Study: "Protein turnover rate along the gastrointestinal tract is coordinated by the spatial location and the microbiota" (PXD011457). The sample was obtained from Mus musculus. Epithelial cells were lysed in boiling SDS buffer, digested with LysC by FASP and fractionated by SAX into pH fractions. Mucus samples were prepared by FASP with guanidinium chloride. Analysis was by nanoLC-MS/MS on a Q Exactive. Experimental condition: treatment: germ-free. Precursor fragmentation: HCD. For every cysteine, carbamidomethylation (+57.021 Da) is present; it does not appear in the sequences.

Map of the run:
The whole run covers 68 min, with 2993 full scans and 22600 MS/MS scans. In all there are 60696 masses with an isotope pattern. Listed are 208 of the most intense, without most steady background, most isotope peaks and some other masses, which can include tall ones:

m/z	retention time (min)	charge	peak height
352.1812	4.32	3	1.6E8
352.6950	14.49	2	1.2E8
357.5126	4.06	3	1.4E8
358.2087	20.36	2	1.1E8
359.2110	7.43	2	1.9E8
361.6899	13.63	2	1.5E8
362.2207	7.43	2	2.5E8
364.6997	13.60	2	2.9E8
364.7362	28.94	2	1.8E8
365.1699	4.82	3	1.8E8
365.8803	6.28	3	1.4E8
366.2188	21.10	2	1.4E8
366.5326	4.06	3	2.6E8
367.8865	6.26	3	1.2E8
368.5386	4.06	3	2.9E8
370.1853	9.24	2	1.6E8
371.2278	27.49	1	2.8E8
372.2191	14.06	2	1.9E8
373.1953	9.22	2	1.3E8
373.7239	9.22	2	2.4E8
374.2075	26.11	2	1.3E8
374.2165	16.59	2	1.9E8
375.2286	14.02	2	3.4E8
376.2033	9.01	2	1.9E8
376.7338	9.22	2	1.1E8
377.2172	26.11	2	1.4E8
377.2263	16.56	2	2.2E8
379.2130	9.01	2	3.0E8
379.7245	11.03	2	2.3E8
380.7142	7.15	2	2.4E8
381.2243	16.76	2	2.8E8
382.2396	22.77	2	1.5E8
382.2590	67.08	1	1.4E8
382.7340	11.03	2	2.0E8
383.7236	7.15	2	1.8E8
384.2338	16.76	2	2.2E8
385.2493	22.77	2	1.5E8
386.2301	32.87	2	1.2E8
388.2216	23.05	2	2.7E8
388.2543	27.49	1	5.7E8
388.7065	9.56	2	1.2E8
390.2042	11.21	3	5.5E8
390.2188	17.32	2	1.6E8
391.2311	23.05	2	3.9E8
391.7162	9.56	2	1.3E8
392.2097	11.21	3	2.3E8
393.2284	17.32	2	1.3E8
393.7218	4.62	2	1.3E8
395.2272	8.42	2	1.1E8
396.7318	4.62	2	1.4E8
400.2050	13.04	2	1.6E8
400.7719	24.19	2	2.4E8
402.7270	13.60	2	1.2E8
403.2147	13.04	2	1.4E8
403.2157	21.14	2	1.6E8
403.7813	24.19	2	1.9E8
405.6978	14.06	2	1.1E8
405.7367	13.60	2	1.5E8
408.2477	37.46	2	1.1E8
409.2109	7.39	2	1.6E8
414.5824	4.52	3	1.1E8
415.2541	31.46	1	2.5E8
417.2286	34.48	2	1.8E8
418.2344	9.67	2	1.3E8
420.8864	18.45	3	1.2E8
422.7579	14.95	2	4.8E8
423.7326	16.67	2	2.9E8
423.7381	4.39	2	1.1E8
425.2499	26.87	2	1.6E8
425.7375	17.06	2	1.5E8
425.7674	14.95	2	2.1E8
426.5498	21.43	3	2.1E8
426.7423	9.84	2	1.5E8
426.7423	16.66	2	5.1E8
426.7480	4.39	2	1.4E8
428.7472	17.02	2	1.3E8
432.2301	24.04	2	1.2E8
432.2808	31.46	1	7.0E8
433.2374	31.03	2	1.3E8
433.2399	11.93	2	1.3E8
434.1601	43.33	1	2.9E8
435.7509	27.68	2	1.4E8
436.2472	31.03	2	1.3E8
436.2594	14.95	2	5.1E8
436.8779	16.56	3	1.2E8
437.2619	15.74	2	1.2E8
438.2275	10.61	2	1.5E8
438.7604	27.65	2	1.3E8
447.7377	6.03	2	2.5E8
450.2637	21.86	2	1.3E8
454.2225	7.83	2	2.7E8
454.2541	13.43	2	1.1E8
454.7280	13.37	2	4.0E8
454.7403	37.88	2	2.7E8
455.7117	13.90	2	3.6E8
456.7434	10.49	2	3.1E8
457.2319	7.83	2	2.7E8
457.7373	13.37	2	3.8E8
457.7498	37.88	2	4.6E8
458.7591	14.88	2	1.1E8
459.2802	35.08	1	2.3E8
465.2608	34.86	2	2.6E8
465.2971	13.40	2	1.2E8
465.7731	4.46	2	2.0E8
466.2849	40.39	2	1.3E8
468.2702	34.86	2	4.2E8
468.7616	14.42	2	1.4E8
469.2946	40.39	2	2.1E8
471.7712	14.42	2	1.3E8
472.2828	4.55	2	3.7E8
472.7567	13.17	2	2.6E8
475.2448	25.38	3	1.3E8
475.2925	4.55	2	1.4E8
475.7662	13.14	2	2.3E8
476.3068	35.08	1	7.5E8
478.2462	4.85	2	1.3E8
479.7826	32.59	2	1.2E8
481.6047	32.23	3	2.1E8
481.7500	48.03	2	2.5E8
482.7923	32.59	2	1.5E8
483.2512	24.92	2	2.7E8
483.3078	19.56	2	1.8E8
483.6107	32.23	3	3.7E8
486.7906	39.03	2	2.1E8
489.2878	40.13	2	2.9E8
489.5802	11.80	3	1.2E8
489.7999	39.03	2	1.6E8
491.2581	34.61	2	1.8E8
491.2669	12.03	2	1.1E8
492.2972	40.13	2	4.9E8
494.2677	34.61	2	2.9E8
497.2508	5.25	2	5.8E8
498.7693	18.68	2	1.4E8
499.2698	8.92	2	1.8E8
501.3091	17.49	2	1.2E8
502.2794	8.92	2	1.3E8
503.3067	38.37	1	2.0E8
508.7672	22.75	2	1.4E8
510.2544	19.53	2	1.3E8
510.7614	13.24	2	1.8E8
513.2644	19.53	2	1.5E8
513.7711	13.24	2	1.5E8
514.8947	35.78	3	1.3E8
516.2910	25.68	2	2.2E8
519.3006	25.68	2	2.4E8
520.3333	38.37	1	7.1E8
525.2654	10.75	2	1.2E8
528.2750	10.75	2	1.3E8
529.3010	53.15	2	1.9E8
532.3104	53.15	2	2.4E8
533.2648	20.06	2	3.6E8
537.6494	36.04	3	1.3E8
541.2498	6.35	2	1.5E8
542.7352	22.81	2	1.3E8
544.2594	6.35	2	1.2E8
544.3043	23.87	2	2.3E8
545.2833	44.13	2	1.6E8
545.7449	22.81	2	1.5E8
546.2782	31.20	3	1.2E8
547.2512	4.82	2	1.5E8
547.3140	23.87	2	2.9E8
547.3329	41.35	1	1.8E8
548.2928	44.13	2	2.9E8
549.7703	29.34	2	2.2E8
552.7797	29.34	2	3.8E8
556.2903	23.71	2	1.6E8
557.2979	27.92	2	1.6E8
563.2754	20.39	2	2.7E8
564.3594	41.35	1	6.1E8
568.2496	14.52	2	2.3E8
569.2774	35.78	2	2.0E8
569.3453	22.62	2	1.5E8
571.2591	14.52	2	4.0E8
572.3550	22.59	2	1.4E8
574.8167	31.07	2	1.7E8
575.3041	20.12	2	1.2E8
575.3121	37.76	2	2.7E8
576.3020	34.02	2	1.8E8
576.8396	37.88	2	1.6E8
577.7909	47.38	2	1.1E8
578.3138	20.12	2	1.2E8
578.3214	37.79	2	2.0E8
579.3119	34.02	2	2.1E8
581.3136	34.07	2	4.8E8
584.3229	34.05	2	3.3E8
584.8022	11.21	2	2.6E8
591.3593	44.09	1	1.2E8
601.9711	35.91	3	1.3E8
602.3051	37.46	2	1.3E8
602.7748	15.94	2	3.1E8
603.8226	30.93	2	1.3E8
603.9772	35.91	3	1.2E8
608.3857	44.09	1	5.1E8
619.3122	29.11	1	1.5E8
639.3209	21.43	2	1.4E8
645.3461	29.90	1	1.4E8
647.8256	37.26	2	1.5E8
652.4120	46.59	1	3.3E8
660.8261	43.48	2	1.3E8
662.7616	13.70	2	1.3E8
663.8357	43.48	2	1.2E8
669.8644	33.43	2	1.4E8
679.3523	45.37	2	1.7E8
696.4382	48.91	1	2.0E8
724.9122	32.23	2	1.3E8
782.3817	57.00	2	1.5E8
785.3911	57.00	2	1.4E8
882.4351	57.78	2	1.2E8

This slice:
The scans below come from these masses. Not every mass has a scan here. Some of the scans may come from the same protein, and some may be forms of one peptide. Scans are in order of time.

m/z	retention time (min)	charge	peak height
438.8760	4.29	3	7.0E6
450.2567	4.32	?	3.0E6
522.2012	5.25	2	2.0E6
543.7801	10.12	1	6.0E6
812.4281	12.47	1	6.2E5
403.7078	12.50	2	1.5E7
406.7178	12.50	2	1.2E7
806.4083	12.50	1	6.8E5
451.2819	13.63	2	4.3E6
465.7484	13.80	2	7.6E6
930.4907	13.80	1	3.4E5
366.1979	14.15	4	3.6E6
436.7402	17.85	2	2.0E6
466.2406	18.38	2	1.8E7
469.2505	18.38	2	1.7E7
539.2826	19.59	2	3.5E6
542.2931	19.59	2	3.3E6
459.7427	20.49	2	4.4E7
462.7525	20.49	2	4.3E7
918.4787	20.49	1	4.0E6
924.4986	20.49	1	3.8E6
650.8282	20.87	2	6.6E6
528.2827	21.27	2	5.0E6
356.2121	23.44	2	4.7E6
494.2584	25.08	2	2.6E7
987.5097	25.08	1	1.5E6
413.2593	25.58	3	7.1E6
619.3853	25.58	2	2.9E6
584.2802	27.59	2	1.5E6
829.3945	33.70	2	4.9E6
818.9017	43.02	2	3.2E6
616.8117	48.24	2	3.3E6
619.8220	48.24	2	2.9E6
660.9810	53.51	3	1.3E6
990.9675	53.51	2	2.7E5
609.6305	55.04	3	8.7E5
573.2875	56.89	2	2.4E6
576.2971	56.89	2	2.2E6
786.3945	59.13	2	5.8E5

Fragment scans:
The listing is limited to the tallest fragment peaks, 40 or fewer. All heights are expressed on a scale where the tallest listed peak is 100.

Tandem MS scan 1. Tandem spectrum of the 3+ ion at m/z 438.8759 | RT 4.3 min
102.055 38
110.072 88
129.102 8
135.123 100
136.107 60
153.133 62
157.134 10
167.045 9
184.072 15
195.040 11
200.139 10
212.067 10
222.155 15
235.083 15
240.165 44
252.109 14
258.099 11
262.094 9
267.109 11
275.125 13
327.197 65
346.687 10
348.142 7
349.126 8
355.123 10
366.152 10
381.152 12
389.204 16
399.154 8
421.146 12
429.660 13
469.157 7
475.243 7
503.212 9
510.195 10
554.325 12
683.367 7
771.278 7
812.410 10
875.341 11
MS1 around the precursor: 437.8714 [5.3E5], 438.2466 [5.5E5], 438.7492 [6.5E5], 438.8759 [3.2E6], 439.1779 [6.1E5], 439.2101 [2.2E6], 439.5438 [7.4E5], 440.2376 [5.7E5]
Suggested sequence: NNHHEENISSK[+6.0201] - high
From: Spectrin alpha chain, non-erythrocytic 1 (Sptan1, P16546)
Annotated peaks:
m/z 153.133: y1
m/z 240.165: y2
m/z 327.197: y3
m/z 554.325: y5
m/z 683.367: y6
m/z 812.410: y7
m/z 475.243: y8(2+)
m/z 366.152: b3
m/z 503.212: b4
m/z 252.109: b4(2+)
m/z 381.152: b6(2+)
m/z 875.341: b7
m/z 135.123: y1-H2O
m/z 136.107: y1-NH3
m/z 222.155: y2-H2O
m/z 212.067: b2-NH3
m/z 348.142: b3-H2O
m/z 349.126: b3-NH3
m/z 429.660: b7-NH3(2+)
m/z 267.109: HE internal
m/z 275.125: HH internal
m/z 510.195: HEEN internal
m/z 102.055: immonium E
m/z 110.072: immonium H

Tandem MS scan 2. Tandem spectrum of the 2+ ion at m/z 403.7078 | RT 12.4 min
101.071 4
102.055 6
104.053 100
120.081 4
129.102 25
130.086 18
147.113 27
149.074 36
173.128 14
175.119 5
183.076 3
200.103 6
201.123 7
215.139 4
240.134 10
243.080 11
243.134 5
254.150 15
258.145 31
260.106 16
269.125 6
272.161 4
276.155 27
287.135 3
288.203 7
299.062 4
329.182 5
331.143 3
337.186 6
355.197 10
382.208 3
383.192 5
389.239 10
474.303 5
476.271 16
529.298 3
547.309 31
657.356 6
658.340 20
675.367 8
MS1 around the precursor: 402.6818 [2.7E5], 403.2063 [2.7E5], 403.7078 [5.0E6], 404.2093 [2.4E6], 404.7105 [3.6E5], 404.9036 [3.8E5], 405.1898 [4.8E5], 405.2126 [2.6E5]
Suggested sequence: MQASIEK - high
From: Nucleophosmin (Npm1, Q61937)
Annotated peaks:
m/z 147.113: y1
m/z 276.155: y2
m/z 389.239: y3
m/z 476.271: y4
m/z 547.309: y5
m/z 675.367: y6
m/z 260.106: b2
m/z 331.143: b3
m/z 129.102: y1-H2O
m/z 130.086: y1-NH3
m/z 258.145: y2-H2O
m/z 529.298: y5-H2O
m/z 657.356: y6-H2O
m/z 658.340: y6-NH3
m/z 329.182: y6-H2O(2+)
m/z 243.080: b2-NH3
m/z 173.128: SI-CO internal
m/z 200.103: QA internal
m/z 201.123: SI internal
m/z 215.139: IE-CO internal
m/z 243.134: IE internal
m/z 254.150: ASI-H2O internal
m/z 269.125: QAS-H2O internal
m/z 272.161: ASI internal
m/z 287.135: QAS internal
m/z 101.071: immonium Q
m/z 102.055: immonium E
m/z 104.053: immonium M

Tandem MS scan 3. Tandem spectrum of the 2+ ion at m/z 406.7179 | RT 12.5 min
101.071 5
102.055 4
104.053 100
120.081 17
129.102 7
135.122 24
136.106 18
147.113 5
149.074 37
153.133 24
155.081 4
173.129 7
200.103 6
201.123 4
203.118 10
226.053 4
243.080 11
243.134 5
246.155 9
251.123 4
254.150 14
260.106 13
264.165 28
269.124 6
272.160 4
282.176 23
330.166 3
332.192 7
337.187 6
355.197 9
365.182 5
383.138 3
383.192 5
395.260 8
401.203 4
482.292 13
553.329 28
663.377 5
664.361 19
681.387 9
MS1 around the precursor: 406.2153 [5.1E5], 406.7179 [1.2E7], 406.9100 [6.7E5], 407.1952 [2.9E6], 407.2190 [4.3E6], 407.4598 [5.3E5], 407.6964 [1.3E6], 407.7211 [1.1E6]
Compared with scan 2, this peptide measures about 6.02 Da heavier. The peaks in common include scan 2's b2. Shifted by that mass: that scan's y1 to 153.133, y2 to 282.176, y3 to 395.260, y4 to 482.292, y5 to 553.329.
Suggested sequence: MQASIEK[+6.0201] - high
From: Nucleophosmin (Npm1, Q61937)
Annotated peaks:
m/z 153.133: y1
m/z 282.176: y2
m/z 395.260: y3
m/z 482.292: y4
m/z 553.329: y5
m/z 681.387: y6
m/z 260.106: b2
m/z 135.122: y1-H2O
m/z 136.106: y1-NH3
m/z 264.165: y2-H2O
m/z 663.377: y6-H2O
m/z 664.361: y6-NH3
m/z 332.192: y6-H2O(2+)
m/z 243.080: b2-NH3
m/z 173.129: SI-CO internal
m/z 200.103: QA internal
m/z 201.123: SI internal
m/z 243.134: IE internal
m/z 254.150: ASI-H2O internal
m/z 272.160: ASI internal
m/z 330.166: SIE internal
m/z 401.203: ASIE internal
m/z 101.071: immonium Q
m/z 102.055: immonium E
m/z 104.053: immonium M

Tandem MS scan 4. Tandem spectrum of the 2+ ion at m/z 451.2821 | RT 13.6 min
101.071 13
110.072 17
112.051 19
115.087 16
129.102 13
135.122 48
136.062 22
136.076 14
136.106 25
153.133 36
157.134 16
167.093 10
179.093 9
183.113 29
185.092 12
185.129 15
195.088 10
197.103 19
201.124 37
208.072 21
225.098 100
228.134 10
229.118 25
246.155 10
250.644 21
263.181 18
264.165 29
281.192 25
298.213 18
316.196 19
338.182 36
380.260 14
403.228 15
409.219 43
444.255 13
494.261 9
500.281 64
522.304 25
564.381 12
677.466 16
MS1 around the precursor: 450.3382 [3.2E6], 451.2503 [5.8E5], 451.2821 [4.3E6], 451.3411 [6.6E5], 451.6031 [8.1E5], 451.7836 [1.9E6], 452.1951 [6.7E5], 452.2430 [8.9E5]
Suggested sequence: SHLAIVQK[+6.0201] - high
From: Metal transporter CNNM4 (Cnnm4, Q69ZF7) (or a close relative)
Annotated peaks:
m/z 153.133: y1
m/z 281.192: y2
m/z 380.260: y3
m/z 564.381: y5
m/z 677.466: y6
m/z 225.098: b2
m/z 338.182: b3
m/z 409.219: b4
m/z 522.304: b5
m/z 135.122: y1-H2O
m/z 136.106: y1-NH3
m/z 263.181: y2-H2O
m/z 264.165: y2-NH3
m/z 197.103: a2
m/z 157.134: LA-CO internal
m/z 185.129: LA internal
m/z 228.134: VQ internal
m/z 298.213: LAI internal
m/z 101.071: immonium Q
m/z 110.072: immonium H

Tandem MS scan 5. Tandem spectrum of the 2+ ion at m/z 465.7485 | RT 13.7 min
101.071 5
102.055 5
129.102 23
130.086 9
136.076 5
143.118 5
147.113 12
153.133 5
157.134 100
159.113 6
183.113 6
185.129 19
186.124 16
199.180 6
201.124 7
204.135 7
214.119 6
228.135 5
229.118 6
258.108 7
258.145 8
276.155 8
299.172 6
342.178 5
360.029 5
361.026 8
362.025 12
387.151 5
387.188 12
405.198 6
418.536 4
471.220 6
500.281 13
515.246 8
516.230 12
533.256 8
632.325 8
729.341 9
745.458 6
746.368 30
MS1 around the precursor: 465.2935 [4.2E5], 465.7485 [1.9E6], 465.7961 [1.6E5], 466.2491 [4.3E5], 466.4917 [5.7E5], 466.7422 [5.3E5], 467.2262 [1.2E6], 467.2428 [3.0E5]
Suggested sequence: AINVQEEK - high
From: Spectrin alpha chain, non-erythrocytic 1 (Sptan1, P16546)
Annotated peaks:
m/z 147.113: y1
m/z 276.155: y2
m/z 405.198: y3
m/z 533.256: y4
m/z 632.325: y5
m/z 746.368: y6
m/z 185.129: b2
m/z 299.172: b3
m/z 129.102: y1-H2O
m/z 130.086: y1-NH3
m/z 258.145: y2-H2O
m/z 387.188: y3-H2O
m/z 515.246: y4-H2O
m/z 516.230: y4-NH3
m/z 729.341: y6-NH3
m/z 157.134: a2
m/z 186.124: NV-CO internal
m/z 214.119: NV internal
m/z 228.135: IN internal
m/z 258.108: QE internal
m/z 342.178: NVQ internal
m/z 387.151: QEE internal
m/z 471.220: NVQE internal
m/z 101.071: immonium Q
m/z 102.055: immonium E

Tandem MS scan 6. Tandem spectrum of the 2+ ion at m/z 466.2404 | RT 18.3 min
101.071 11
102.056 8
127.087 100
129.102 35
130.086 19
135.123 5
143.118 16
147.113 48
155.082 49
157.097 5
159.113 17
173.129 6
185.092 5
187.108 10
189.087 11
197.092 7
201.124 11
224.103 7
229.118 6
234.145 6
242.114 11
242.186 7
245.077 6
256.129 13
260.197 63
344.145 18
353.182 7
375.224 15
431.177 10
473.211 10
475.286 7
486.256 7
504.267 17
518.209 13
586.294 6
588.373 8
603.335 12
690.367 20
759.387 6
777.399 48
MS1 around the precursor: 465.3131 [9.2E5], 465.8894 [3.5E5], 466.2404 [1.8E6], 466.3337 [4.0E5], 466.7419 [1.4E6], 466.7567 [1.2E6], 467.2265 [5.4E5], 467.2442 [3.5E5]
Suggested sequence: GPSSVEDIK - high
From: Nucleophosmin (Npm1, Q61937)
Annotated peaks:
m/z 147.113: y1
m/z 260.197: y2
m/z 375.224: y3
m/z 504.267: y4
m/z 603.335: y5
m/z 690.367: y6
m/z 777.399: y7
m/z 155.082: b2
m/z 242.114: b3
m/z 129.102: y1-H2O
m/z 130.086: y1-NH3
m/z 242.186: y2-H2O
m/z 486.256: y4-H2O
m/z 759.387: y7-H2O
m/z 224.103: b3-H2O
m/z 127.087: a2
m/z 157.097: PS-CO internal
m/z 159.113: SV-CO internal
m/z 185.092: PS internal
m/z 187.108: SV internal
m/z 201.124: VE-CO internal
m/z 229.118: VE internal
m/z 245.077: ED internal
m/z 344.145: VED internal
m/z 431.177: SVED internal
m/z 102.056: immonium E

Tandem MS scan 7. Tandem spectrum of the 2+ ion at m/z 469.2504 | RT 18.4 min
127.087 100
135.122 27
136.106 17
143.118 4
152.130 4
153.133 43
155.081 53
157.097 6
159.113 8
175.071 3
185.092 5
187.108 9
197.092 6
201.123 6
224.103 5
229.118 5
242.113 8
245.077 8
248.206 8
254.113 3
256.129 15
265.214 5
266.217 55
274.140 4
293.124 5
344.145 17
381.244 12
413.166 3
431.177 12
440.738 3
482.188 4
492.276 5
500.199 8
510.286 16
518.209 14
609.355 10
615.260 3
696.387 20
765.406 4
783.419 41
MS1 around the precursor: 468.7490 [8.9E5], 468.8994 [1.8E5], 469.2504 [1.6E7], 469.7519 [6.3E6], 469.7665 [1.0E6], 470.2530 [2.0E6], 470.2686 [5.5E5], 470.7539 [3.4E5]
Compared with scan 6, this peptide measures about 6.02 Da heavier. Recurring here: that scan's b2 and b3. Moved by the same mass: that scan's y1 to 153.133, y2 to 266.217, y3 to 381.244, y4 to 510.286, y5 to 609.355.
Suggested sequence: GPSSVEDIK[+6.0201] - high
From: Nucleophosmin (Npm1, Q61937)
Annotated peaks:
m/z 153.133: y1
m/z 266.217: y2
m/z 381.244: y3
m/z 510.286: y4
m/z 609.355: y5
m/z 696.387: y6
m/z 783.419: y7
m/z 440.738: y8(2+)
m/z 155.081: b2
m/z 242.113: b3
m/z 135.122: y1-H2O
m/z 136.106: y1-NH3
m/z 248.206: y2-H2O
m/z 492.276: y4-H2O
m/z 765.406: y7-H2O
m/z 224.103: b3-H2O
m/z 127.087: a2
m/z 157.097: PS-CO internal
m/z 159.113: SV-CO internal
m/z 175.071: SS internal
m/z 185.092: PS internal
m/z 187.108: SV internal
m/z 201.123: VE-CO internal
m/z 229.118: VE internal
m/z 245.077: ED internal
m/z 256.129: SSV-H2O internal
m/z 274.140: SSV internal
m/z 344.145: VED internal
m/z 431.177: SVED internal
m/z 615.260: PSSVED internal

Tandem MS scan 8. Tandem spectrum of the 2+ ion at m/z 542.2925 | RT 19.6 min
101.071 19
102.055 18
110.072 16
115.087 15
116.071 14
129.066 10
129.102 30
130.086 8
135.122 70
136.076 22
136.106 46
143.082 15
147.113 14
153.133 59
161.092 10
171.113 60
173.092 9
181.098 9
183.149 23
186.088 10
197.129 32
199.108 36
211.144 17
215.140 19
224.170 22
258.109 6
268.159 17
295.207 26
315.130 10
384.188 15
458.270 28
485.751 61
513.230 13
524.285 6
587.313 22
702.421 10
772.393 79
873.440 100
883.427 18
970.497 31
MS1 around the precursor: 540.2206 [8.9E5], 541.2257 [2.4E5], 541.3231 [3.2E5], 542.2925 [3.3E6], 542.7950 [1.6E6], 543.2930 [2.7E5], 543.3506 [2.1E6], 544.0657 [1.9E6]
Suggested sequence: IPTGQEYAAK[+6.0201] - high
From: Calcium/calmodulin-dependent protein kinase type II subunit delta (Camk2d, Q6PHZ2)
Annotated peaks:
m/z 153.133: y1
m/z 224.170: y2
m/z 295.207: y3
m/z 458.270: y4
m/z 587.313: y5
m/z 772.393: y7
m/z 873.440: y8
m/z 970.497: y9
m/z 485.751: y9(2+)
m/z 211.144: b2
m/z 135.122: y1-H2O
m/z 136.106: y1-NH3
m/z 183.149: a2
m/z 115.087: AA-CO internal
m/z 143.082: AA internal
m/z 171.113: PT-CO internal
m/z 181.098: PT-H2O internal
m/z 186.088: GQ internal
m/z 199.108: PT internal
m/z 258.109: QE internal
m/z 315.130: GQE internal
m/z 384.188: PTGQ internal
m/z 513.230: PTGQE internal
m/z 101.071: immonium Q
m/z 102.055: immonium E
m/z 136.076: immonium Y

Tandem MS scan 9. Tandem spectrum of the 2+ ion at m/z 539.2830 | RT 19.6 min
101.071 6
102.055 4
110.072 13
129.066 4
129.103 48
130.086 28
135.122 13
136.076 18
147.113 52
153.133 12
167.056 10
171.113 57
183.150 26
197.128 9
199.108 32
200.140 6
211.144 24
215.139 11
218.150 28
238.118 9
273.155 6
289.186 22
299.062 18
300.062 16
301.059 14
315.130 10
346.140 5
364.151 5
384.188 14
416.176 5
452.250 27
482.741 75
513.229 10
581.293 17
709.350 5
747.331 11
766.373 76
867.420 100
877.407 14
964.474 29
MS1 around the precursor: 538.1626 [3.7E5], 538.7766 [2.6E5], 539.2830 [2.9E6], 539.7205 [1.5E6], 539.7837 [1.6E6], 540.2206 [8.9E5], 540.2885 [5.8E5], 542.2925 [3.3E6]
Relative to scan 8, the neutral mass is about 6.02 Da lighter. Recurring here: that scan's b2. Shifted by that mass: scan 8's y1 to 147.113, y2 to 218.150, y3 to 289.186, y4 to 452.250, y5 to 581.293.
Suggested sequence: IPTGQEYAAK - high
From: Calcium/calmodulin-dependent protein kinase type II subunit delta (Camk2d, Q6PHZ2)
Annotated peaks:
m/z 147.113: y1
m/z 218.150: y2
m/z 289.186: y3
m/z 452.250: y4
m/z 581.293: y5
m/z 709.350: y6
m/z 766.373: y7
m/z 867.420: y8
m/z 964.474: y9
m/z 482.741: y9(2+)
m/z 211.144: b2
m/z 129.103: y1-H2O
m/z 130.086: y1-NH3
m/z 200.140: y2-H2O
m/z 183.150: a2
m/z 171.113: PT-CO internal
m/z 199.108: PT internal
m/z 315.130: GQE internal
m/z 346.140: EYA-H2O internal
m/z 364.151: EYA internal
m/z 384.188: PTGQ internal
m/z 416.176: TGQE internal
m/z 513.229: PTGQE internal
m/z 101.071: immonium Q
m/z 102.055: immonium E
m/z 136.076: immonium Y

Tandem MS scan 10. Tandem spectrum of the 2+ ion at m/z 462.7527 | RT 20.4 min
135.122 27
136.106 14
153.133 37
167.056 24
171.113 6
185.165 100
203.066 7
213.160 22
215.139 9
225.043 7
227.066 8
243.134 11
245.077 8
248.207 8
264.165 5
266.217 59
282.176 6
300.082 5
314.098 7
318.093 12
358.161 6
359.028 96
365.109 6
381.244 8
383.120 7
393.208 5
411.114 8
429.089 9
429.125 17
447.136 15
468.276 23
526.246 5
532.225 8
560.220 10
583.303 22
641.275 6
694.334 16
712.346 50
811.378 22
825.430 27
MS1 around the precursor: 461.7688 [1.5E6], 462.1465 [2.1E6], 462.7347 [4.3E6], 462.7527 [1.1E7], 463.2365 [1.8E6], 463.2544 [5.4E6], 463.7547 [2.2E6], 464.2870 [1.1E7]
Suggested sequence: VLEDSDLK[+6.0201] - high
From: Endoplasmic reticulum chaperone BiP (Hspa5, P20029)
Annotated peaks:
m/z 153.133: y1
m/z 266.217: y2
m/z 381.244: y3
m/z 468.276: y4
m/z 583.303: y5
m/z 712.346: y6
m/z 825.430: y7
m/z 213.160: b2
m/z 135.122: y1-H2O
m/z 136.106: y1-NH3
m/z 248.207: y2-H2O
m/z 694.334: y6-H2O
m/z 526.246: b5-H2O
m/z 641.275: b6-H2O
m/z 185.165: a2
m/z 203.066: DS internal
m/z 215.139: LE-CO internal
m/z 227.066: ED-H2O internal
m/z 243.134: LE internal
m/z 245.077: ED internal
m/z 300.082: DSD-H2O internal
m/z 318.093: DSD internal
m/z 358.161: LED internal
m/z 447.136: EDSD internal

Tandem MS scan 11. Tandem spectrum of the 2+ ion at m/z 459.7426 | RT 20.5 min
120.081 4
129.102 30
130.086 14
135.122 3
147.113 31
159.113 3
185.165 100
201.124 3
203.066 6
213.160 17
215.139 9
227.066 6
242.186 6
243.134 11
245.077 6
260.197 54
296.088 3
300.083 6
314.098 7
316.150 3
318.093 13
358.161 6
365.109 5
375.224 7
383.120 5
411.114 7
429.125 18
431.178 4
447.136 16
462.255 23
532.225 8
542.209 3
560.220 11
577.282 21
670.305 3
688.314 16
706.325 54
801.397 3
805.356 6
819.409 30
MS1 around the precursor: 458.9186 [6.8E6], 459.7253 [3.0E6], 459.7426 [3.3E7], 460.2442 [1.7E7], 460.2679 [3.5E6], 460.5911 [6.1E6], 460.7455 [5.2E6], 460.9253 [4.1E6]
Compared with scan 10, this peptide measures about 6.02 Da lighter. Recurring here: that scan's b2. Shifted by that mass: scan 10's y1 to 147.113, y2 to 260.197, y3 to 375.224, y4 to 462.255, y5 to 577.282.
Suggested sequence: VLEDSDLK - high
From: Endoplasmic reticulum chaperone BiP (Hspa5, P20029)
Annotated peaks:
m/z 147.113: y1
m/z 260.197: y2
m/z 375.224: y3
m/z 462.255: y4
m/z 577.282: y5
m/z 706.325: y6
m/z 819.409: y7
m/z 213.160: b2
m/z 129.102: y1-H2O
m/z 130.086: y1-NH3
m/z 242.186: y2-H2O
m/z 688.314: y6-H2O
m/z 801.397: y7-H2O
m/z 185.165: a2
m/z 203.066: DS internal
m/z 215.139: LE-CO internal
m/z 227.066: ED-H2O internal
m/z 243.134: LE internal
m/z 245.077: ED internal
m/z 300.083: DSD-H2O internal
m/z 316.150: SDL internal
m/z 318.093: DSD internal
m/z 358.161: LED internal
m/z 431.178: DSDL internal
m/z 447.136: EDSD internal

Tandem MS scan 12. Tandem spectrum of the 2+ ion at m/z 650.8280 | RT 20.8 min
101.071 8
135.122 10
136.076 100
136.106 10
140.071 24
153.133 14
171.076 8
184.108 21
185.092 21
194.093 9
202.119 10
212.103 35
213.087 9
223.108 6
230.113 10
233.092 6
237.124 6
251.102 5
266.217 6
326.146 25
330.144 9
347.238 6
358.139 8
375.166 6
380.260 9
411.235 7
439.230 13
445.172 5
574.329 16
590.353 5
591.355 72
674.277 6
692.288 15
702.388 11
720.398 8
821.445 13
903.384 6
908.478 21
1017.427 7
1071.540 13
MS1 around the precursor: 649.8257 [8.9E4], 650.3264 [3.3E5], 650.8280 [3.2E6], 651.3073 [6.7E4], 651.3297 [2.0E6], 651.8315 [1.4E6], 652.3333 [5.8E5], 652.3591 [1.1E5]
Suggested sequence: QTYSTEPNNLK[+6.0201] - high
From: Large ribosomal subunit protein eL28 (Rpl28, P41105)
Annotated peaks:
m/z 153.133: y1
m/z 266.217: y2
m/z 380.260: y3
m/z 591.355: y5
m/z 720.398: y6
m/z 821.445: y7
m/z 908.478: y8
m/z 1071.540: y9
m/z 230.113: b2
m/z 135.122: y1-H2O
m/z 136.106: y1-NH3
m/z 574.329: y5-NH3
m/z 702.388: y6-H2O
m/z 212.103: b2-H2O
m/z 213.087: b2-NH3
m/z 375.166: b3-H2O
m/z 692.288: b6-H2O
m/z 903.384: b8-H2O
m/z 1017.427: b9-H2O
m/z 101.071: a1
m/z 202.119: a2
m/z 223.108: YS-CO internal
m/z 233.092: YS-H2O internal
m/z 251.102: YS internal
m/z 326.146: PNN internal
m/z 439.230: PNNL internal
m/z 136.076: immonium Y

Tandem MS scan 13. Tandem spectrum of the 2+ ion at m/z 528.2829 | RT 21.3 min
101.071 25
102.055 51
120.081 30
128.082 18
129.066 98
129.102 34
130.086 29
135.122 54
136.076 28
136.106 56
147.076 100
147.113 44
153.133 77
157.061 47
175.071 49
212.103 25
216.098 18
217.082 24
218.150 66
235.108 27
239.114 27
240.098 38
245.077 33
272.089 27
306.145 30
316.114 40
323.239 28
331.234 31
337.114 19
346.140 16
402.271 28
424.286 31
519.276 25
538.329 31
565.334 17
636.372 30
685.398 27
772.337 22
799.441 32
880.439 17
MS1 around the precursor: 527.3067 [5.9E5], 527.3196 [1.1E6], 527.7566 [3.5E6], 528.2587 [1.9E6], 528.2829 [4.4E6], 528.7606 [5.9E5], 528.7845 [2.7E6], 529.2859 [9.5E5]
Suggested sequence: QQNFNTGIK[+6.0201] - high
From: Spectrin alpha chain, non-erythrocytic 1 (Sptan1, P16546)
Annotated peaks:
m/z 153.133: y1
m/z 323.239: y3
m/z 424.286: y4
m/z 538.329: y5
m/z 685.398: y6
m/z 799.441: y7
m/z 135.122: y1-H2O
m/z 136.106: y1-NH3
m/z 239.114: b2-H2O
m/z 240.098: b2-NH3
m/z 772.337: b7-H2O
m/z 101.071: a1
m/z 519.276: prec-H2O(2+)
m/z 120.081: immonium F

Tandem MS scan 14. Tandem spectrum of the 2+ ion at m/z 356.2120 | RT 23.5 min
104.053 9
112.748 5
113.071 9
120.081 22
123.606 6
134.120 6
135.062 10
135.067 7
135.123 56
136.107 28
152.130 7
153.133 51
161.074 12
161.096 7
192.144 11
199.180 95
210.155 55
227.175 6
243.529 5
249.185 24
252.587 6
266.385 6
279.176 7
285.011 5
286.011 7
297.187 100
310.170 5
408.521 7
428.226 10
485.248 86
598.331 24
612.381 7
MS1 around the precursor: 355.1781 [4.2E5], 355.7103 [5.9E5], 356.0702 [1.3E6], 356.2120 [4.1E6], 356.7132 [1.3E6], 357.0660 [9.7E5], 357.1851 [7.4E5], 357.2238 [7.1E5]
Suggested sequence: LLGMSGK[+6.0201] - high
From: Nucleophosmin (Npm1, Q61937)
Annotated peaks:
m/z 153.133: y1
m/z 210.155: y2
m/z 297.187: y3
m/z 428.226: y4
m/z 485.248: y5
m/z 598.331: y6
m/z 227.175: b2
m/z 135.123: y1-H2O
m/z 136.107: y1-NH3
m/z 192.144: y2-H2O
m/z 279.176: y3-H2O
m/z 199.180: a2
m/z 104.053: immonium M

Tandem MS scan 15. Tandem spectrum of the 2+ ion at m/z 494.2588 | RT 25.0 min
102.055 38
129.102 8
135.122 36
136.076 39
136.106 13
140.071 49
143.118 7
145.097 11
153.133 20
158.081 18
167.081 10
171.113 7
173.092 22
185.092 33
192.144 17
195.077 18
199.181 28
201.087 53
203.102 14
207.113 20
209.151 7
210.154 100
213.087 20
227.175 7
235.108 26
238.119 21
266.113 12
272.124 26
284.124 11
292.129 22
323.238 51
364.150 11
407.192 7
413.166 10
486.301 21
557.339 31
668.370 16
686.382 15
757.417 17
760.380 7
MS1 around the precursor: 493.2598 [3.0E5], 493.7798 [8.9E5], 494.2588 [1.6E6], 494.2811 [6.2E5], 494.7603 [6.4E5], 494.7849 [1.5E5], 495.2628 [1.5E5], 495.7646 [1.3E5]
Suggested sequence: ETAEAYLGK[+6.0201] - high
From: Endoplasmic reticulum chaperone BiP (Hspa5, P20029)
Annotated peaks:
m/z 153.133: y1
m/z 210.154: y2
m/z 323.238: y3
m/z 486.301: y4
m/z 557.339: y5
m/z 686.382: y6
m/z 757.417: y7
m/z 135.122: y1-H2O
m/z 136.106: y1-NH3
m/z 192.144: y2-H2O
m/z 668.370: y6-H2O
m/z 213.087: b2-H2O
m/z 284.124: b3-H2O
m/z 413.166: b4-H2O
m/z 102.055: a1
m/z 203.102: a2
m/z 143.118: LG-CO internal
m/z 145.097: TA-CO internal
m/z 171.113: LG internal
m/z 173.092: TA internal
m/z 201.087: AE internal
m/z 207.113: AY-CO internal
m/z 235.108: AY internal
m/z 272.124: AEA internal
m/z 364.150: EAY internal
m/z 136.076: immonium Y

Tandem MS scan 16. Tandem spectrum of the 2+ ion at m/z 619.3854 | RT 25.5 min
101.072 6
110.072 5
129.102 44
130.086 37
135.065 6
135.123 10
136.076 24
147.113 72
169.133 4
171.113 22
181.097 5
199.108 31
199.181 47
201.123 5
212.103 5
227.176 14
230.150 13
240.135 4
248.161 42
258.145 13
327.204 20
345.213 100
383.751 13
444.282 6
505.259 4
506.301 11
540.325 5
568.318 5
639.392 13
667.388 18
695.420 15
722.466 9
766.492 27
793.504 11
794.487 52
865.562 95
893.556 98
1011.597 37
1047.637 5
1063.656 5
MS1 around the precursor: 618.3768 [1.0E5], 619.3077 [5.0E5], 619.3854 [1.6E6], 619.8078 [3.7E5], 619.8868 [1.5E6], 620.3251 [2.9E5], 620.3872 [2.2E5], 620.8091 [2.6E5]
Suggested sequence: LIPRNTVVPTK - high
From: Endoplasmic reticulum chaperone BiP (Hspa5, P20029)
Annotated peaks:
m/z 147.113: y1
m/z 248.161: y2
m/z 345.213: y3
m/z 444.282: y4
m/z 1011.597: y9
m/z 506.301: y9(2+)
m/z 227.176: b2
m/z 695.420: b6
m/z 794.487: b7
m/z 893.556: b8
m/z 129.102: y1-H2O
m/z 130.086: y1-NH3
m/z 230.150: y2-H2O
m/z 327.204: y3-H2O
m/z 199.181: a2
m/z 766.492: a7
m/z 865.562: a8
m/z 171.113: PT-CO internal
m/z 181.097: PT-H2O internal
m/z 199.108: PT internal
m/z 201.123: TV internal
m/z 568.318: PRNTV internal
m/z 667.388: PRNTVV internal

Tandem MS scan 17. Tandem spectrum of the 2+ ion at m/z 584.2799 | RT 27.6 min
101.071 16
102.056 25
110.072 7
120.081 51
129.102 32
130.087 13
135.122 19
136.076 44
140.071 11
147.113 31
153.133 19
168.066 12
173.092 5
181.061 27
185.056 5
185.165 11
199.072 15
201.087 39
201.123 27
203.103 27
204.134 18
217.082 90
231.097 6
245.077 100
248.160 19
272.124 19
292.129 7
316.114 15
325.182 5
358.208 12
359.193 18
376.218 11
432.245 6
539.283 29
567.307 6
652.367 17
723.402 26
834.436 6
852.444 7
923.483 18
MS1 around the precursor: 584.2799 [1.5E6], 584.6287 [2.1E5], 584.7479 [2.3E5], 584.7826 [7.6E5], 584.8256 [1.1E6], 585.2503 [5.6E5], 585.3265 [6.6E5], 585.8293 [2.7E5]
Suggested sequence: DEAEALYQTK - high
From: Keratin, type II cytoskeletal 1b (Krt77, Q6IFZ6) (or a close relative), a common contaminant
Annotated peaks:
m/z 147.113: y1
m/z 248.160: y2
m/z 376.218: y3
m/z 539.283: y4
m/z 652.367: y5
m/z 723.402: y6
m/z 852.444: y7
m/z 923.483: y8
m/z 245.077: b2
m/z 316.114: b3
m/z 129.102: y1-H2O
m/z 130.087: y1-NH3
m/z 358.208: y3-H2O
m/z 359.193: y3-NH3
m/z 834.436: y7-H2O
m/z 217.082: a2
m/z 173.092: EA-CO internal
m/z 201.087: EA internal
m/z 272.124: AEA internal
m/z 292.129: YQ internal
m/z 101.071: immonium Q
m/z 102.056: immonium E
m/z 136.076: immonium Y

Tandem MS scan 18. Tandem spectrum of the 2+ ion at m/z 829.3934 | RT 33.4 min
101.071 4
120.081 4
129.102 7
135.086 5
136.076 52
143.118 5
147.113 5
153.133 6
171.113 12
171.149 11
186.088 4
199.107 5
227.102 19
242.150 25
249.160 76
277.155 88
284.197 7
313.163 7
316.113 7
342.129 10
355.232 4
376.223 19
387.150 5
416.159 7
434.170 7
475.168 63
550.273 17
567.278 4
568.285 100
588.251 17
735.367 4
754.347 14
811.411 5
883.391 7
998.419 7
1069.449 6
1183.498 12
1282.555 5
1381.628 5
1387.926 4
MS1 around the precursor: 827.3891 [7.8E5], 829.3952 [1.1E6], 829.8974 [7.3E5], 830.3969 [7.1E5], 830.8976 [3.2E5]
Suggested sequence: YLVVNADEGEPGTCK[+6.0201] - high
From: NADH dehydrogenase [ubiquinone] flavoprotein 1, mitochondrial (Ndufv1, Q91YT0)
Annotated peaks:
m/z 153.133: y1
m/z 313.163: y2
m/z 568.285: y5
m/z 754.347: y7
m/z 883.391: y8
m/z 998.419: y9
m/z 1069.449: y10
m/z 1183.498: y11
m/z 1282.555: y12
m/z 1381.628: y13
m/z 277.155: b2
m/z 376.223: b3
m/z 550.273: y5-H2O
m/z 249.160: a2
m/z 186.088: NA internal
m/z 199.107: EP-CO internal
m/z 227.102: EP internal
m/z 316.113: ADE internal
m/z 416.159: PGTC internal
m/z 136.076: immonium Y

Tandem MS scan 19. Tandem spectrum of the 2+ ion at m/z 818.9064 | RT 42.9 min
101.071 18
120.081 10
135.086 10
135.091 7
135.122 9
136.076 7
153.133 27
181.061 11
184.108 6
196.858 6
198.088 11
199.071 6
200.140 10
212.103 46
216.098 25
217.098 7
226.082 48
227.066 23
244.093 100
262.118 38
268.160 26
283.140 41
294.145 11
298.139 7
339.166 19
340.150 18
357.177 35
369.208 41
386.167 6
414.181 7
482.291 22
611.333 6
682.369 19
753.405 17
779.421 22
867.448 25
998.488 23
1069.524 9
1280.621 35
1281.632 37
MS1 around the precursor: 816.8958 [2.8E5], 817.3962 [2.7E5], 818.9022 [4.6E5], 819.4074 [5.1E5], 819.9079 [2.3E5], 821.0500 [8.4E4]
Suggested sequence: QDLPNAMNAAEITDK[+6.0201] - fairly high
From: ADP-ribosylation factor 1 (Arf1, P84078) (or a close relative)
Annotated peaks:
m/z 153.133: y1
m/z 268.160: y2
m/z 369.208: y3
m/z 482.291: y4
m/z 611.333: y5
m/z 682.369: y6
m/z 753.405: y7
m/z 867.448: y8
m/z 998.488: y9
m/z 1069.524: y10
m/z 1280.621: y12
m/z 244.093: b2
m/z 357.177: b3
m/z 135.122: y1-H2O
m/z 226.082: b2-H2O
m/z 227.066: b2-NH3
m/z 339.166: b3-H2O
m/z 340.150: b3-NH3
m/z 101.071: a1
m/z 216.098: a2
m/z 184.108: PN-CO internal
m/z 212.103: PN internal
m/z 283.140: PNA internal
m/z 386.167: NAAE internal
m/z 414.181: PNAM internal
m/z 1281.632: y12 iso1

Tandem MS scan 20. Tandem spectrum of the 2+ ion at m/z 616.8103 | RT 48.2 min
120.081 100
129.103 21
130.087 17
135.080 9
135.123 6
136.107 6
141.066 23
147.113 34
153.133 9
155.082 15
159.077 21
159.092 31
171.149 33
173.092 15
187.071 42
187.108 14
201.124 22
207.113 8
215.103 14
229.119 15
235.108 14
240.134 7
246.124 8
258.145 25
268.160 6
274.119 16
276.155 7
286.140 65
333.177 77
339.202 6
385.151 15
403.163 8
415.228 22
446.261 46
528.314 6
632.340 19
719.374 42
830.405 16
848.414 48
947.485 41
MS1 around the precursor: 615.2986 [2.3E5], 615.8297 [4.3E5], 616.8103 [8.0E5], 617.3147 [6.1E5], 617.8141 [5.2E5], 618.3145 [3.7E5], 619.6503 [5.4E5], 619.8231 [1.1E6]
Suggested sequence: ADVVESWIGEK - high
From: Spectrin alpha chain, non-erythrocytic 1 (Sptan1, P16546) (or a close relative)
Annotated peaks:
m/z 147.113: y1
m/z 276.155: y2
m/z 333.177: y3
m/z 446.261: y4
m/z 632.340: y5
m/z 719.374: y6
m/z 848.414: y7
m/z 947.485: y8
m/z 187.071: b2
m/z 286.140: b3
m/z 129.103: y1-H2O
m/z 130.087: y1-NH3
m/z 830.405: y7-H2O
m/z 159.077: a2
m/z 258.145: a3
m/z 187.108: DV-CO internal
m/z 201.124: VE-CO internal
m/z 215.103: DV internal
m/z 229.119: VE internal
m/z 246.124: SW-CO internal
m/z 274.119: SW internal
m/z 385.151: ESW-H2O internal
m/z 403.163: ESW internal
m/z 159.092: immonium W

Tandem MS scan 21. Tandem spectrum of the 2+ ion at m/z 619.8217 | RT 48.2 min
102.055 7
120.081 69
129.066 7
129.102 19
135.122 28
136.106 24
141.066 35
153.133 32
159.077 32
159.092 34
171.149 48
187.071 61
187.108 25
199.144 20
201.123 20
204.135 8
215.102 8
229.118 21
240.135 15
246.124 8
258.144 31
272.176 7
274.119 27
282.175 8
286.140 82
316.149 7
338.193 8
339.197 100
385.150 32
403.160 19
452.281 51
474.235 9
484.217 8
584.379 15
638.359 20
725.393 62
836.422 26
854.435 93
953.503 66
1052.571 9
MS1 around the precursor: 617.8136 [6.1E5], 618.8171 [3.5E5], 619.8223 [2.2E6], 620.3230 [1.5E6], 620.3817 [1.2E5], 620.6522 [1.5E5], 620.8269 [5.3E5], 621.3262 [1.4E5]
Against scan 20, this peptide measures about 6.02 Da heavier. Recurring here: that scan's b2 and b3. Moved by the same mass: scan 20's y1 to 153.133, y2 to 282.175, y3 to 339.197, y4 to 452.281, y5 to 638.359.
Suggested sequence: ADVVESWIGEK[+6.0201] - high
From: Spectrin alpha chain, non-erythrocytic 1 (Sptan1, P16546) (or a close relative)
Annotated peaks:
m/z 153.133: y1
m/z 282.175: y2
m/z 339.197: y3
m/z 452.281: y4
m/z 638.359: y5
m/z 725.393: y6
m/z 854.435: y7
m/z 953.503: y8
m/z 1052.571: y9
m/z 187.071: b2
m/z 286.140: b3
m/z 135.122: y1-H2O
m/z 136.106: y1-NH3
m/z 836.422: y7-H2O
m/z 159.077: a2
m/z 258.144: a3
m/z 171.149: VV-CO internal
m/z 187.108: DV-CO internal
m/z 199.144: VV internal
m/z 201.123: VE-CO internal
m/z 215.102: DV internal
m/z 229.118: VE internal
m/z 246.124: SW-CO internal
m/z 274.119: SW internal
m/z 316.149: VES internal
m/z 385.150: ESW-H2O internal
m/z 403.160: ESW internal
m/z 102.055: immonium E
m/z 159.092: immonium W

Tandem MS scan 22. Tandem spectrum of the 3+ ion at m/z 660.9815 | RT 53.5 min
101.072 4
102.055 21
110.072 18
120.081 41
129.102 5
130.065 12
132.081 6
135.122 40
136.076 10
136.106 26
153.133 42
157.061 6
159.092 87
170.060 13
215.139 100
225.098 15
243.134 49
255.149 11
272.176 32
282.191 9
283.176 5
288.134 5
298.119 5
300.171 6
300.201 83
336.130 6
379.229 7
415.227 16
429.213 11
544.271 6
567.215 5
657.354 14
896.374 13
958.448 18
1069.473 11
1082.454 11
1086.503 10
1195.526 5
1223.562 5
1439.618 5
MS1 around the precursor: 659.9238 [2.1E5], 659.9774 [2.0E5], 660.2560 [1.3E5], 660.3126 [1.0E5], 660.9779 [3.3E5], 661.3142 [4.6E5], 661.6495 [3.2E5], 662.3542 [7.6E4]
Suggested sequence: IEWLESHQDADIEDFK[+6.0201] - high
From: Endoplasmic reticulum chaperone BiP (Hspa5, P20029)
Annotated peaks:
m/z 153.133: y1
m/z 300.201: y2
m/z 415.227: y3
m/z 544.271: y4
m/z 657.354: y5
m/z 958.448: y8
m/z 1086.503: y9
m/z 1223.562: y10
m/z 243.134: b2
m/z 429.213: b3
m/z 135.122: y1-H2O
m/z 136.106: y1-NH3
m/z 282.191: y2-H2O
m/z 283.176: y2-NH3
m/z 1069.473: y9-NH3
m/z 215.139: a2
m/z 225.098: SH internal
m/z 272.176: WL-CO internal
m/z 300.171: WL internal
m/z 101.072: immonium Q
m/z 102.055: immonium E
m/z 110.072: immonium H
m/z 120.081: immonium F
m/z 159.092: immonium W

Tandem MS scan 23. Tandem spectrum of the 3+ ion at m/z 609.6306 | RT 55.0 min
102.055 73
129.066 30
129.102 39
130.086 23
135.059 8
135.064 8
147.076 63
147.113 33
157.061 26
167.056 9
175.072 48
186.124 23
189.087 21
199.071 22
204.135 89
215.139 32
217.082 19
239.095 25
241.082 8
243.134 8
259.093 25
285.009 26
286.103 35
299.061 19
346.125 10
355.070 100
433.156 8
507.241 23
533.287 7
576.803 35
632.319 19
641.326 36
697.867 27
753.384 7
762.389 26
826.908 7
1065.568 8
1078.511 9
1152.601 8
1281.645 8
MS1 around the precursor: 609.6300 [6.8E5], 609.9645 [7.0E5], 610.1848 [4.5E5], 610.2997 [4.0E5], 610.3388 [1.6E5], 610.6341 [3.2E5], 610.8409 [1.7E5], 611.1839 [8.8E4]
Suggested sequence: SSEEIESAFRALSSEGK - high
From: Spectrin alpha chain, non-erythrocytic 1 (Sptan1, P16546)
Annotated peaks:
m/z 147.113: y1
m/z 204.135: y2
m/z 507.241: y5
m/z 1065.568: y10
m/z 533.287: y10(2+)
m/z 1152.601: y11
m/z 576.803: y11(2+)
m/z 1281.645: y12
m/z 641.326: y12(2+)
m/z 697.867: y13(2+)
m/z 762.389: y14(2+)
m/z 826.908: y15(2+)
m/z 175.072: b2
m/z 433.156: b4
m/z 129.102: y1-H2O
m/z 130.086: y1-NH3
m/z 186.124: y2-H2O
m/z 632.319: y12-H2O(2+)
m/z 753.384: y14-H2O(2+)
m/z 157.061: b2-H2O
m/z 286.103: b3-H2O
m/z 147.076: a2
m/z 189.087: SE-CO internal
m/z 199.071: SE-H2O internal
m/z 215.139: EI-CO internal
m/z 217.082: SE internal
m/z 241.082: EE-H2O internal
m/z 243.134: EI internal
m/z 259.093: EE internal
m/z 346.125: SEE internal
m/z 102.055: immonium E

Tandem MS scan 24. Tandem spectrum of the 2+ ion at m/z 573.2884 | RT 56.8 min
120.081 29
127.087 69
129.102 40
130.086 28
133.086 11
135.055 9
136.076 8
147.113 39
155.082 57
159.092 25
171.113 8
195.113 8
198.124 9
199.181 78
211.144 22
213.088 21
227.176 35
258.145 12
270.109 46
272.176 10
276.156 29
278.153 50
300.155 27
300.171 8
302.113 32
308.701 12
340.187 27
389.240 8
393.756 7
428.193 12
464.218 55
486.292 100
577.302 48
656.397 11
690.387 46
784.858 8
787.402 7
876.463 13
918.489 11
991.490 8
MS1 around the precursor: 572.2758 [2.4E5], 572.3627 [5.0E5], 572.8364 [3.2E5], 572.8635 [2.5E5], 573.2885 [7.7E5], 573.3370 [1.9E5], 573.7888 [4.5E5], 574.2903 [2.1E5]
Suggested sequence: GPDWILGEMK - high
From: NADH dehydrogenase [ubiquinone] flavoprotein 1, mitochondrial (Ndufv1, Q91YT0)
Annotated peaks:
m/z 147.113: y1
m/z 278.153: y2
m/z 464.218: y4
m/z 577.302: y5
m/z 690.387: y6
m/z 876.463: y7
m/z 991.490: y8
m/z 155.082: b2
m/z 270.109: b3
m/z 129.102: y1-H2O
m/z 130.086: y1-NH3
m/z 127.087: a2
m/z 171.113: LG internal
m/z 199.181: IL-CO internal
m/z 213.088: PD internal
m/z 227.176: IL internal
m/z 272.176: WI-CO internal
m/z 300.155: LGE internal
m/z 300.171: WI internal
m/z 302.113: DW internal
m/z 159.092: immonium W

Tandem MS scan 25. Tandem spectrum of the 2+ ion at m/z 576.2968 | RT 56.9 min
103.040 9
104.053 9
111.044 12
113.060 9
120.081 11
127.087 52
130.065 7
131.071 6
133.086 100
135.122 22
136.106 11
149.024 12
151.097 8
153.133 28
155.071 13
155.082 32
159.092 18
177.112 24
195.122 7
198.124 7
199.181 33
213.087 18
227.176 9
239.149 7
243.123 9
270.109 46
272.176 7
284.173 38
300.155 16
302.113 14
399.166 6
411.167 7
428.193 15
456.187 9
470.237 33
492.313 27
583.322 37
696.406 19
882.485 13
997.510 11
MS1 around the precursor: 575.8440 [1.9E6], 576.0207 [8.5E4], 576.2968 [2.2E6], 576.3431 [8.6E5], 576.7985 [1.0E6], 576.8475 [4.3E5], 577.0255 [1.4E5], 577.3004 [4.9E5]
Against scan 24, this peptide measures about 6.02 Da heavier. The peaks in common include that scan's b2 and b3. Shifted by that mass: scan 24's y1 to 153.133, y2 to 284.173, y4 to 470.237, y5 to 583.322, y6 to 696.406.
Suggested sequence: GPDWILGEMK[+6.0201] - high
From: NADH dehydrogenase [ubiquinone] flavoprotein 1, mitochondrial (Ndufv1, Q91YT0)
Annotated peaks:
m/z 153.133: y1
m/z 284.173: y2
m/z 470.237: y4
m/z 583.322: y5
m/z 696.406: y6
m/z 882.485: y7
m/z 997.510: y8
m/z 155.082: b2
m/z 270.109: b3
m/z 456.187: b4
m/z 135.122: y1-H2O
m/z 136.106: y1-NH3
m/z 127.087: a2
m/z 428.193: a4
m/z 199.181: IL-CO internal
m/z 213.087: PD internal
m/z 227.176: IL internal
m/z 300.155: LGE internal
m/z 302.113: DW internal
m/z 399.166: PDW internal
m/z 104.053: immonium M
m/z 159.092: immonium W

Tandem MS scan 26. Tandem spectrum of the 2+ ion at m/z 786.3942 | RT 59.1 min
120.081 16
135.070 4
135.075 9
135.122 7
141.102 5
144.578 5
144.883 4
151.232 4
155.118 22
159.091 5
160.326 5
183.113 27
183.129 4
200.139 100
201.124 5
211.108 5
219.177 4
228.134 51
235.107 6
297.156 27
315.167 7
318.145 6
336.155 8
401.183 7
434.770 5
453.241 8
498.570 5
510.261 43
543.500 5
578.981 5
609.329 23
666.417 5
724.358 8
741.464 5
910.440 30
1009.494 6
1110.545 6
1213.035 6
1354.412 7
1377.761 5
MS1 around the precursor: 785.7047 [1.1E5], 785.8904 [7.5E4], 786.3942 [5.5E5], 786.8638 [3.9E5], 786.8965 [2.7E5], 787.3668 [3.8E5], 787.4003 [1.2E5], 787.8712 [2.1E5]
Suggested sequence: NISFTVWDVGGQDK[+6.0201] - high
From: ADP-ribosylation factor 1 (Arf1, P84078) (or a close relative)
Annotated peaks:
m/z 453.241: y4
m/z 510.261: y5
m/z 609.329: y6
m/z 724.358: y7
m/z 910.440: y8
m/z 1009.494: y9
m/z 1110.545: y10
m/z 228.134: b2
m/z 315.167: b3
m/z 135.122: y1-H2O
m/z 211.108: b2-NH3
m/z 297.156: b3-H2O
m/z 200.139: a2
m/z 183.113: IS-H2O internal
m/z 201.124: IS internal
m/z 235.107: SF internal
m/z 318.145: SFT-H2O internal
m/z 336.155: SFT internal
m/z 401.183: VWD internal
m/z 120.081: immonium F
m/z 159.091: immonium W

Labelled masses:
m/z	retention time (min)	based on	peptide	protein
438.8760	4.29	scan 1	NNHHEENISSK[+6.0201]	Sptan1
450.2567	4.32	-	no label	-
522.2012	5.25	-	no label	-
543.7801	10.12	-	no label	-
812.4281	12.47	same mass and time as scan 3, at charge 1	MQASIEK[+6.0201]	Npm1
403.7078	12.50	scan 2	MQASIEK	Npm1
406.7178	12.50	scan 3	MQASIEK[+6.0201]	Npm1
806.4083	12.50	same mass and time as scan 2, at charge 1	MQASIEK	Npm1
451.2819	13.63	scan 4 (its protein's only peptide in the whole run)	SHLAIVQK[+6.0201]	Cnnm4 (or a close relative) (rests on one peptide)
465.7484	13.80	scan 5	AINVQEEK	Sptan1
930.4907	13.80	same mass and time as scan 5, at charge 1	AINVQEEK	Sptan1
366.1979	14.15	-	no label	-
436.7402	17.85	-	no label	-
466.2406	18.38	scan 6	GPSSVEDIK	Npm1
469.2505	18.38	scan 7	GPSSVEDIK[+6.0201]	Npm1
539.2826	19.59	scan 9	IPTGQEYAAK	Camk2d
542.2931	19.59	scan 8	IPTGQEYAAK[+6.0201]	Camk2d
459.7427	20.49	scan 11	VLEDSDLK	Hspa5
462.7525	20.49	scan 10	VLEDSDLK[+6.0201]	Hspa5
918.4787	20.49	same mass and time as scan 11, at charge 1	VLEDSDLK	Hspa5
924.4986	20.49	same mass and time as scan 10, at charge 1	VLEDSDLK[+6.0201]	Hspa5
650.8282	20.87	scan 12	QTYSTEPNNLK[+6.0201]	Rpl28
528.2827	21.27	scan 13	QQNFNTGIK[+6.0201]	Sptan1
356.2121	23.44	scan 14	LLGMSGK[+6.0201]	Npm1
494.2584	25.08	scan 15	ETAEAYLGK[+6.0201]	Hspa5
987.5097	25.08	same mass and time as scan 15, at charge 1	ETAEAYLGK[+6.0201]	Hspa5
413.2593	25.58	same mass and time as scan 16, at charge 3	LIPRNTVVPTK	Hspa5
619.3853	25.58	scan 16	LIPRNTVVPTK	Hspa5
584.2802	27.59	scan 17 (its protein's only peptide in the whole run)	DEAEALYQTK	Krt77 (or a close relative), a contaminant (rests on one peptide)
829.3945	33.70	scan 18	YLVVNADEGEPGTCK[+6.0201]	Ndufv1
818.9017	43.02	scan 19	QDLPNAMNAAEITDK[+6.0201]	Arf1 (or a close relative)
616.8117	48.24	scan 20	ADVVESWIGEK	Sptan1 (or a close relative)
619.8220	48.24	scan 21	ADVVESWIGEK[+6.0201]	Sptan1 (or a close relative)
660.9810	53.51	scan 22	IEWLESHQDADIEDFK[+6.0201]	Hspa5
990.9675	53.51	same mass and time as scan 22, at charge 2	IEWLESHQDADIEDFK[+6.0201]	Hspa5
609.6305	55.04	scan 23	SSEEIESAFRALSSEGK	Sptan1
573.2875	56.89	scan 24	GPDWILGEMK	Ndufv1
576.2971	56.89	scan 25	GPDWILGEMK[+6.0201]	Ndufv1
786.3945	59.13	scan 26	NISFTVWDVGGQDK[+6.0201]	Arf1 (or a close relative)

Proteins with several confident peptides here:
- Scans 1, 5, 13, 20, 21 and 23: 5 peptides of Spectrin alpha chain, non-erythrocytic 1 (Sptan1, P16546). These scans cover residues 1493-1500, 1660-1668, 1940-1950, 1985-1995 and 2405-2421 of its 2472 residues. 1 of the peptides could also come from a close relative.
- Scans 2, 3, 6, 7 and 14: 3 peptides of Nucleophosmin (Npm1, Q61937). These scans cover residues 135-141, 238-246 and 249-255 of its 292 residues.
- Scans 10, 11, 15, 16 and 22: 4 peptides of Endoplasmic reticulum chaperone BiP (Hspa5, P20029). These scans cover residues 156-164, 346-353, 437-447 and 603-618 of its 655 residues.
- Scans 18, 24 and 25: 2 peptides of NADH dehydrogenase [ubiquinone] flavoprotein 1, mitochondrial (Ndufv1, Q91YT0). These scans cover residues 72-81 and 112-126 of its 464 residues.
- Scans 19 and 26: 2 peptides of ADP-ribosylation factor 1 (Arf1, P84078). These scans cover residues 60-73 and 128-142 of its 181 residues. Each could also come from a close relative.